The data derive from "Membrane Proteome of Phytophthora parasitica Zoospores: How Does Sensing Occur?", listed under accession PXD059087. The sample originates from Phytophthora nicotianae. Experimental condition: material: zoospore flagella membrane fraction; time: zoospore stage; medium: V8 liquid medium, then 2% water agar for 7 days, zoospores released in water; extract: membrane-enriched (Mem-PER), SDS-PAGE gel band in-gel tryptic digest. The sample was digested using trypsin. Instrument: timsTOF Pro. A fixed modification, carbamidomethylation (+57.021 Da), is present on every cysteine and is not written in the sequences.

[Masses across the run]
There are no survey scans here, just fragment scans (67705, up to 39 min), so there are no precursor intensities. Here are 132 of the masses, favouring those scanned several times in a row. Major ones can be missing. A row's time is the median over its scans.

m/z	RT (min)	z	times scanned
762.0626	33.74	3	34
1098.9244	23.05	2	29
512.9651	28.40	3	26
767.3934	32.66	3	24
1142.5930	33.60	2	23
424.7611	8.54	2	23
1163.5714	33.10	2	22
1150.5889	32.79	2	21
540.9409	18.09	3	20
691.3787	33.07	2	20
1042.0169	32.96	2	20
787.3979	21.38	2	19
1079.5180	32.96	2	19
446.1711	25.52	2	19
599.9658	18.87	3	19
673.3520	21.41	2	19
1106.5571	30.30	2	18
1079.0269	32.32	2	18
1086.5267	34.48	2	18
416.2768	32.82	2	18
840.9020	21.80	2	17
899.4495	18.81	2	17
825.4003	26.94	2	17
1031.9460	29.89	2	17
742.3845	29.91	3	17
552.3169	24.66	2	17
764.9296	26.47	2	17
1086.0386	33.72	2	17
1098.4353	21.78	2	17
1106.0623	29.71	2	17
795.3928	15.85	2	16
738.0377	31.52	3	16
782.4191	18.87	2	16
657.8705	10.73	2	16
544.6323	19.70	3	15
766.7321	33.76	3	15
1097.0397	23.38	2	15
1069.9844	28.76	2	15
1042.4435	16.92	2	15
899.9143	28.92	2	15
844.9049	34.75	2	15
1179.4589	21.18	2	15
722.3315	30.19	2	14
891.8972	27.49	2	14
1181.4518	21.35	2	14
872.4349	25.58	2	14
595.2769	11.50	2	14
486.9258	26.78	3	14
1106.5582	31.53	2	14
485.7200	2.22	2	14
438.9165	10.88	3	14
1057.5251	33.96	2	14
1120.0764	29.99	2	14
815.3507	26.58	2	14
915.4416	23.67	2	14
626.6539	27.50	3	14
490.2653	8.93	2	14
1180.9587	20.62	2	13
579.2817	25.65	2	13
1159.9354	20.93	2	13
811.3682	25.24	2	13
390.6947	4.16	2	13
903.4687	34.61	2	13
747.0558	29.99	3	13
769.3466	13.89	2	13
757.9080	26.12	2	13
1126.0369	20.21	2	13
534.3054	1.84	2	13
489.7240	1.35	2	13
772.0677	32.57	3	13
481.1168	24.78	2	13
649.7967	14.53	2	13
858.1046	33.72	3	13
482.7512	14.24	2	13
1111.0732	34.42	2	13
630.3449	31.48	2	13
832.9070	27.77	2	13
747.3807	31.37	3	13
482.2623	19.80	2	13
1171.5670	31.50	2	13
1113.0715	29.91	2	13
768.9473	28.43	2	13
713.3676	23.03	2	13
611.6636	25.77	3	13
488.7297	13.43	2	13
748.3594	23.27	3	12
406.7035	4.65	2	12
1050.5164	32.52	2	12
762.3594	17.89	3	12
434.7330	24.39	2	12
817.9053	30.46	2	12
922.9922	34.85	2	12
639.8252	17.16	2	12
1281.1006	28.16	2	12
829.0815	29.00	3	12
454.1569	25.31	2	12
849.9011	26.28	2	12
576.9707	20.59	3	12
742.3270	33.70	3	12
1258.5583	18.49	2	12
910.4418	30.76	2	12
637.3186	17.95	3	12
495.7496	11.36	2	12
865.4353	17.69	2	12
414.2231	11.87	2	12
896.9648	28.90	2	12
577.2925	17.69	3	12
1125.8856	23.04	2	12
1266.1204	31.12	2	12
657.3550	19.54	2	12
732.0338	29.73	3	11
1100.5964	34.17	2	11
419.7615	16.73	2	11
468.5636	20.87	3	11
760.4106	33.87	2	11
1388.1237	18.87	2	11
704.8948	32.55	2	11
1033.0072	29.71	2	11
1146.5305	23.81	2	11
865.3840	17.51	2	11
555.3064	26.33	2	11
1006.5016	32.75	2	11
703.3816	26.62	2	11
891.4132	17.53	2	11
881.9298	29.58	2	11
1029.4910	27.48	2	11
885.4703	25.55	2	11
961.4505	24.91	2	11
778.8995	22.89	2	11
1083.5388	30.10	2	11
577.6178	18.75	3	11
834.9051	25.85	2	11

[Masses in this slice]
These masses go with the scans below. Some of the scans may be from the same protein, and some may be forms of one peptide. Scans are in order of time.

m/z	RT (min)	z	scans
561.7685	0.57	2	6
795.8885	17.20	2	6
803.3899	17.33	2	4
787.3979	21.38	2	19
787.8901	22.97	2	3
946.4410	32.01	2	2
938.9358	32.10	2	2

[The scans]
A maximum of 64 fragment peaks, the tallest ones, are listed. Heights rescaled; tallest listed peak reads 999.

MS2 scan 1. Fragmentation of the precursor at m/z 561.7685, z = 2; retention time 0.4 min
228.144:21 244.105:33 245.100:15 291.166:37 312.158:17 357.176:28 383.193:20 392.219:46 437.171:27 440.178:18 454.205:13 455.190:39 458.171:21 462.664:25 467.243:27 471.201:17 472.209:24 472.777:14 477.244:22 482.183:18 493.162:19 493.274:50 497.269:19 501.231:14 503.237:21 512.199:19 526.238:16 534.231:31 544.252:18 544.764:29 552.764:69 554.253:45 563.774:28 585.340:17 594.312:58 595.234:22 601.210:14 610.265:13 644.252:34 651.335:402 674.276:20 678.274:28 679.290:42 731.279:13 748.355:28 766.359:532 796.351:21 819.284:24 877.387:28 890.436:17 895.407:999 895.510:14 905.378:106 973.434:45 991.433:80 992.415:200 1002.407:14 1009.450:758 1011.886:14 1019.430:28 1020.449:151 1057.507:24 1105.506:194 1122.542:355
Best candidate: INEDGTTTGSK
Conf.: high
Also possible: none in contention
Fragment ions: 291.166 (y3), 357.176 (b3), 392.219 (y4), 454.205 (b4-H2O), 472.209 (b4), 493.274 (y5), 512.199 (b5-NH3), 552.764 (precursor-H2O^2+), 594.312 (y6), 651.335 (y7), 748.355 (y8-H2O), 766.359 (y8), 877.387 (y9-H2O), 895.407 (y9), 991.433 (y10-H2O), 992.415 (y10-NH3), 1009.450 (y10), 1122.542 (precursor)

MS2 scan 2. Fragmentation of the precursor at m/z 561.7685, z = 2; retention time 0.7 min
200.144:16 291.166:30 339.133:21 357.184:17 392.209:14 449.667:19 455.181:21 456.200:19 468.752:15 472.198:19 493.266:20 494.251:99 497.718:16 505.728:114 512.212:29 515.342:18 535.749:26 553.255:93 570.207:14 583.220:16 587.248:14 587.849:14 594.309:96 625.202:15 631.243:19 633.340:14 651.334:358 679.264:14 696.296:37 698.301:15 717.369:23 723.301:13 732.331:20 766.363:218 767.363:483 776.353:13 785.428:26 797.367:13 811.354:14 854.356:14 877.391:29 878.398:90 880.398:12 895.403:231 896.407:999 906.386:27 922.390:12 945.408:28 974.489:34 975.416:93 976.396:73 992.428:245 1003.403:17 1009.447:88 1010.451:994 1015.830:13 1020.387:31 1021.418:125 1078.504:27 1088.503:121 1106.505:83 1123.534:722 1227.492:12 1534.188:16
The same precursor as scan 1 and at about the same time. Recurring here: scan 1's y3, y4, y5, y6, y7, y8, y9 and y10.
Best candidate: INEDGTTTGSK
Conf.: high
Also possible: none in contention
Fragment ions: 291.166 (y3), 357.184 (b3), 392.209 (y4), 455.181 (b4-NH3), 472.198 (b4), 493.266 (y5), 553.255 (precursor-NH3^2+), 594.309 (y6), 651.334 (y7), 766.363 (y8), 877.391 (y9-H2O), 895.403 (y9), 992.428 (y10-NH3), 1009.447 (y10)

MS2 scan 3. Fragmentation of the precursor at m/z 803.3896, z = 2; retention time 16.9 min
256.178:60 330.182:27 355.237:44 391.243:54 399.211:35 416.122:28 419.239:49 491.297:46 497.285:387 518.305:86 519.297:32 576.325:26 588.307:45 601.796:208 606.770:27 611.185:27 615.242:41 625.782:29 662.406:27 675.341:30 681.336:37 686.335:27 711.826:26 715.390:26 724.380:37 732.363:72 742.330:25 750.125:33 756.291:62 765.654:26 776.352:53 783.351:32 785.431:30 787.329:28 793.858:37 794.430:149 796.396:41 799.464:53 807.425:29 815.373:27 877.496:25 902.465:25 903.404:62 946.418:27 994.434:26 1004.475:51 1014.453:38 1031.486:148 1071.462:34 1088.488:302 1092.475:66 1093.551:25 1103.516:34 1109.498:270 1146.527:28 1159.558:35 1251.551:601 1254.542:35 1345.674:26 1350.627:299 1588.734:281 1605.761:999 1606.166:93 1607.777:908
Best candidate: AALVYGQM(+31.99)NEPPGAR
Conf.: low
Also possible: none in contention
Fragment ions: 355.237 (b4), 497.285 (y5), 518.305 (b5), 732.363 (y13^2+), 903.404 (y8), 1014.453 (y9-NH3), 1031.486 (y9), 1071.462 (y10-NH3), 1088.488 (y10), 1092.475 (b10-NH3), 1109.498 (b10), 1251.551 (y11), 1350.627 (y12)

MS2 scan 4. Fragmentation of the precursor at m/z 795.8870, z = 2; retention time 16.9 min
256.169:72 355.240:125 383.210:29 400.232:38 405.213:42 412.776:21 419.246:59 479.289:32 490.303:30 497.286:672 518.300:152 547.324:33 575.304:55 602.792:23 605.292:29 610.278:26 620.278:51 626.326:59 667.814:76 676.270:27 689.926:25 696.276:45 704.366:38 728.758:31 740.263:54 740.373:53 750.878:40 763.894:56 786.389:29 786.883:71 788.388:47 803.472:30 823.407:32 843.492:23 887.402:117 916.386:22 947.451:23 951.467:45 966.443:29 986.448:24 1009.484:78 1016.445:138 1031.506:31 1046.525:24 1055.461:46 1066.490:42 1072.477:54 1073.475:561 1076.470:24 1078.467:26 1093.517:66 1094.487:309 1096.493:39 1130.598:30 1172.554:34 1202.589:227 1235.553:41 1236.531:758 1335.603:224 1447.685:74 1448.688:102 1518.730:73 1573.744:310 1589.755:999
Best candidate: AALVYGQ(+0.98)M(+15.99)NEPPGAR
Conf.: high
Also possible: none in contention
Fragment ions: 256.169 (b3), 355.240 (b4), 383.210 (y4-NH3), 400.232 (y4), 490.303 (a5), 497.286 (y5), 518.300 (b5), 626.326 (y6), 704.366 (b7), 740.373 (y7), 786.883 (precursor-H2O^2+), 823.407 (y8-CH4SO), 887.402 (y8), 1016.445 (y9), 1055.461 (y10-H2O), 1066.490 (a10), 1073.475 (y10), 1076.470 (b10-H2O), 1094.487 (b10), 1236.531 (y11), 1335.603 (y12), 1448.688 (y13)

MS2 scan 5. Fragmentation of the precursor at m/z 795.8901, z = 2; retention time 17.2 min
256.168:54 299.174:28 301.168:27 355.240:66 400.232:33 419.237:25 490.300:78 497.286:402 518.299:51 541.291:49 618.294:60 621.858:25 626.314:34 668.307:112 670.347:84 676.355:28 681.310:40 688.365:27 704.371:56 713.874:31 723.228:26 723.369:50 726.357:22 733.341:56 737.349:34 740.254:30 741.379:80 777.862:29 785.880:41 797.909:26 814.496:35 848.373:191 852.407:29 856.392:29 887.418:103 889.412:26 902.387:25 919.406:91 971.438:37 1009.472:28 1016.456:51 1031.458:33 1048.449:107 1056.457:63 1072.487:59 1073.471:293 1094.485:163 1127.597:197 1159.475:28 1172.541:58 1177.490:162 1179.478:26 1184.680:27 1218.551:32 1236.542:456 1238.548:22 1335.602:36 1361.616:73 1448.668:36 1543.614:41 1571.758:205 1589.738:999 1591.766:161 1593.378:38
The same precursor as scan 4 and at about the same time. Shared peaks include scan 4's y4, y5, y8, y9, y10, y11, y12 and y13.
Best candidate: AALVYGQ(+0.98)M(+15.99)NEPPGAR
Conf.: high
Also possible: none in contention
Fragment ions: 256.168 (b3), 355.240 (b4), 400.232 (y4), 497.286 (y5), 518.299 (b5), 668.307 (y12^2+), 704.371 (b7), 887.418 (y8), 1009.472 (y10-CH4SO), 1016.456 (y9), 1056.457 (y10-NH3), 1073.471 (y10), 1094.485 (b10), 1172.541 (y11-CH4SO), 1218.551 (y11-H2O), 1236.542 (y11), 1335.602 (y12), 1448.668 (y13)

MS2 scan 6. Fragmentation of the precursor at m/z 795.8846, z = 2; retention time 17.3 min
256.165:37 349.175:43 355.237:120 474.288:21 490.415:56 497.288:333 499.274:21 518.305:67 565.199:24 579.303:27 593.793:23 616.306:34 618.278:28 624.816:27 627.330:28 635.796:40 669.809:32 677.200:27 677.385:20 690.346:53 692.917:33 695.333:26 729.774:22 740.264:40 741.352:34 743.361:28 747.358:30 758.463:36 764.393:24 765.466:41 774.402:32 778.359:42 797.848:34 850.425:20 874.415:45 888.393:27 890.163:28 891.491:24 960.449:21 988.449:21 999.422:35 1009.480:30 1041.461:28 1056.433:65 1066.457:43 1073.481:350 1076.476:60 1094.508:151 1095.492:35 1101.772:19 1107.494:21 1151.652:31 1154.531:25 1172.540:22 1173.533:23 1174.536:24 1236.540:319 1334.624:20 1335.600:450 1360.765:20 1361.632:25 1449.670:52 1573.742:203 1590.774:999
Same precursor as scan 4 and at about the same time. A modification may sit on another residue here, which would move the fragments between the two sites. The peaks in common include that scan's b3, b4, b5, b10, y5, y10, y11 and y12.
Best candidate: AALVYGQM(+15.99)N(+0.98)EPPGAR
Conf.: fairly high
Also possible: none in contention
Fragment ions: 256.165 (b3), 355.237 (b4), 497.288 (y5), 518.305 (b5), 741.352 (y7), 850.425 (b8), 888.393 (y8), 999.422 (y9-NH3), 1009.480 (y10-CH4SO), 1056.433 (y10-NH3), 1073.481 (y10), 1076.476 (b10-H2O), 1094.508 (b10), 1172.540 (y11-CH4SO), 1173.533 (b11-H2O), 1174.536 (b11-NH3), 1236.540 (y11), 1335.600 (y12), 1590.774 (precursor)

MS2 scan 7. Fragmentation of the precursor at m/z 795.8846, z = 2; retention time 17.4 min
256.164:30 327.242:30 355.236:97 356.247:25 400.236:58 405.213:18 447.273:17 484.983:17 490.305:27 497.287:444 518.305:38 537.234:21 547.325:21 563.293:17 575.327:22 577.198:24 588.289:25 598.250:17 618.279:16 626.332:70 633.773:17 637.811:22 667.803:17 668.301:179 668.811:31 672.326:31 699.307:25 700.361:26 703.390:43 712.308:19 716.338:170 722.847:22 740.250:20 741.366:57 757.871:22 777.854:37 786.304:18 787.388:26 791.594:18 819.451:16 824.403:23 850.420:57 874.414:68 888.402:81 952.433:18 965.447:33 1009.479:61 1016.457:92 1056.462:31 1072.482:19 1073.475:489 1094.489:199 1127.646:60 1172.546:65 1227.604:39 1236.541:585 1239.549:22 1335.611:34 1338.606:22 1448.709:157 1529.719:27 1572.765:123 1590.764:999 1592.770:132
Same precursor as scan 6 and at about the same time. Shared peaks include that scan's b8, b10, y5, y7, y8, y10, y11 and y12.
Best candidate: AALVYGQM(+15.99)N(+0.98)EPPGAR
Conf.: high
Also possible: none in contention
Fragment ions: 256.164 (b3), 327.242 (a4), 355.236 (b4), 400.236 (y4), 490.305 (a5), 497.287 (y5), 518.305 (b5), 537.234 (y10^2+), 547.325 (a6), 575.327 (b6), 626.332 (y6), 668.301 (y12^2+), 703.390 (b7), 716.338 (y13-NH3^2+), 741.366 (y7), 787.388 (precursor-NH3^2+), 850.420 (b8), 888.402 (y8), 965.447 (b9), 1009.479 (y10-CH4SO), 1016.457 (y9), 1056.462 (y10-NH3), 1073.475 (y10), 1094.489 (b10), 1172.546 (y11-CH4SO), 1236.541 (y11), 1335.611 (y12), 1448.709 (y13), 1590.764 (precursor)

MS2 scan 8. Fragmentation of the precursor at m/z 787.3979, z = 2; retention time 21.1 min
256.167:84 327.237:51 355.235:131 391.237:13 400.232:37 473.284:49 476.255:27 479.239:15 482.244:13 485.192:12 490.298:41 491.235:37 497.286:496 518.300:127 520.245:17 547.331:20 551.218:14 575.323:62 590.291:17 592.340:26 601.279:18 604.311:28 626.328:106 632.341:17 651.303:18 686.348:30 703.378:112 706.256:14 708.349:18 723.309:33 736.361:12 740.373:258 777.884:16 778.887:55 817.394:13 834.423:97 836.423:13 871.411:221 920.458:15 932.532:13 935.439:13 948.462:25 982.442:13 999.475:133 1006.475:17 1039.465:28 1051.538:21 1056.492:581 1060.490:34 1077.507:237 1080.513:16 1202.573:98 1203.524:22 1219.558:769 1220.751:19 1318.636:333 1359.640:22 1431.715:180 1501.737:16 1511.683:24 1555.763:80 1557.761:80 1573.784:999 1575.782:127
Compared with scan 6, this peptide measures about 16.97 Da lighter. Recurring here: that scan's b3, b4, b5 and y5. Moved by the same mass: scan 6's y8 to 871.411, y10 to 1056.492, y11 to 1219.558, y12 to 1318.636.
Best candidate: AALVYGQMNEPPGAR
Conf.: high
Also possible: none in contention
Fragment ions: 256.167 (b3), 355.235 (b4), 400.232 (y4), 491.235 (y9-H2O^2+), 497.286 (y5), 518.300 (b5), 575.323 (b6), 601.279 (y11-H2O^2+), 626.328 (y6), 651.303 (y12-NH3^2+), 686.348 (b7-NH3), 703.378 (b7), 740.373 (y7), 778.887 (precursor-NH3^2+), 817.394 (b8-NH3), 834.423 (b8), 871.411 (y8), 948.462 (b9), 982.442 (y9-NH3), 999.475 (y9), 1039.465 (y10-NH3), 1056.492 (y10), 1060.490 (b10-NH3), 1077.507 (b10), 1219.558 (y11), 1318.636 (y12), 1431.715 (y13), 1573.784 (precursor)

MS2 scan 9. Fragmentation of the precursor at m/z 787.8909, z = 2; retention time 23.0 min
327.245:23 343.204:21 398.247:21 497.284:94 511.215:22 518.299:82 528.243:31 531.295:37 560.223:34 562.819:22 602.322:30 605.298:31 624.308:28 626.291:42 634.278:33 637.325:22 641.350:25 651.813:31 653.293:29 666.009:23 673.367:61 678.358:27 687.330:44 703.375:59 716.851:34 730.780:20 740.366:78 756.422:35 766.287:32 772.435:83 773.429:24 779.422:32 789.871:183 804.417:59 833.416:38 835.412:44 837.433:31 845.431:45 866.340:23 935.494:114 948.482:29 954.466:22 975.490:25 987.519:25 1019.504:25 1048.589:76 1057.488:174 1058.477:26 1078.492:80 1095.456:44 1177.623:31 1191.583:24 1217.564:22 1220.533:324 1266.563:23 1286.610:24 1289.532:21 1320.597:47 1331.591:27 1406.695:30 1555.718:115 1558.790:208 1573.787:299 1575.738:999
Best candidate: AALVYGQ(+0.98)MNEPPGAR
Conf.: low
Also possible: none in contention
Fragment ions: 497.284 (y5), 518.299 (b5), 687.330 (b7-NH3), 716.851 (y13^2+), 740.366 (y7), 835.412 (b8), 1057.488 (y10), 1078.492 (b10), 1220.533 (y11)

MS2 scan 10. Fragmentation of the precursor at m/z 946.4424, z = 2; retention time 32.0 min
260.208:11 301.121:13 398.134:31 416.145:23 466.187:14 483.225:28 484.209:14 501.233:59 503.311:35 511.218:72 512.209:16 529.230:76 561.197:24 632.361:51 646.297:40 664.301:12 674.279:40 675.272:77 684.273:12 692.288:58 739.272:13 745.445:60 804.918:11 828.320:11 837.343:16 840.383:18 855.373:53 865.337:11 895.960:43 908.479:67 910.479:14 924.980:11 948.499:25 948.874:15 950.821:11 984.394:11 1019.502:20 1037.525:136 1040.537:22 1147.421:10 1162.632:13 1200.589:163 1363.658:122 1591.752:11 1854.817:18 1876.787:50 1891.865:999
Best candidate: EGNDLYYEM(+31.99)IESGVIK
Conf.: fairly high
Also possible: none in contention
Fragment ions: 398.134 (b4-H2O), 416.145 (b4), 501.233 (a5), 503.311 (y5), 511.218 (b5-H2O), 529.230 (b5), 632.361 (y6), 674.279 (b6-H2O), 675.272 (b6-NH3), 692.288 (b6), 745.445 (y7), 837.343 (b7-H2O), 908.479 (y8), 984.394 (b8), 1019.502 (y9-H2O), 1037.525 (y9), 1147.421 (b9), 1200.589 (y10), 1363.658 (y11), 1591.752 (y13), 1891.865 (precursor)

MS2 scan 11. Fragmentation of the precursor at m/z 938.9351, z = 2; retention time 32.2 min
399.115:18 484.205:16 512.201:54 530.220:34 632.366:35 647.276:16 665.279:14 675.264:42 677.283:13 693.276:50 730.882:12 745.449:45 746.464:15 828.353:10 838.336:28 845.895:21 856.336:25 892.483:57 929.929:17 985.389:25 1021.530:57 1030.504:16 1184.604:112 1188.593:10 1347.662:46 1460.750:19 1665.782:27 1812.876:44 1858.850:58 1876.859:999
Best candidate: EGN(+0.98)DLYYEM(+15.99)IESGVIK
Conf.: fairly high
Also possible: none in contention
Fragment ions: 399.115 (b4-H2O), 512.201 (b5-H2O), 530.220 (b5), 632.366 (y6), 665.279 (a6), 675.264 (b6-H2O), 693.276 (b6), 730.882 (y12^2+), 745.449 (y7), 838.336 (b7-H2O), 845.895 (y14^2+), 856.336 (b7), 892.483 (y8), 929.929 (precursor-H2O^2+), 985.389 (b8), 1021.530 (y9), 1184.604 (y10), 1347.662 (y11), 1460.750 (y12), 1876.859 (precursor)

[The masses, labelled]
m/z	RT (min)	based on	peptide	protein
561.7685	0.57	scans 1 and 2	INEDGTTTGSK	ATP synthase subunit beta (W2GK80)
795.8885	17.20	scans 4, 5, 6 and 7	AALVYGQM(+15.99)N(+0.98)EPPGAR	ATP synthase subunit beta (W2GK80)
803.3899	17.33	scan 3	AALVYGQM(+31.99)NEPPGAR (only a guess)	ATP synthase subunit beta (W2GK80), if the peptide is right
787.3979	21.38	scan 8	AALVYGQMNEPPGAR	ATP synthase subunit beta (W2GK80)
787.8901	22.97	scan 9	AALVYGQ(+0.98)MNEPPGAR (only a guess)	ATP synthase subunit beta (W2GK80), if the peptide is right
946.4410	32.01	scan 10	EGNDLYYEM(+31.99)IESGVIK	ATP synthase subunit beta (W2GK80)
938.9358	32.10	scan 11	EGN(+0.98)DLYYEM(+15.99)IESGVIK	ATP synthase subunit beta (W2GK80)

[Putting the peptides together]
- Scans 1, 2, 4, 5, 6, 7, 8, 10 and 11: 3 peptides of ATP synthase subunit beta (AM587_10013144, W2GK80). These scans cover residues 210-251 of its 501 residues. Scans 3 and 9 may belong here too.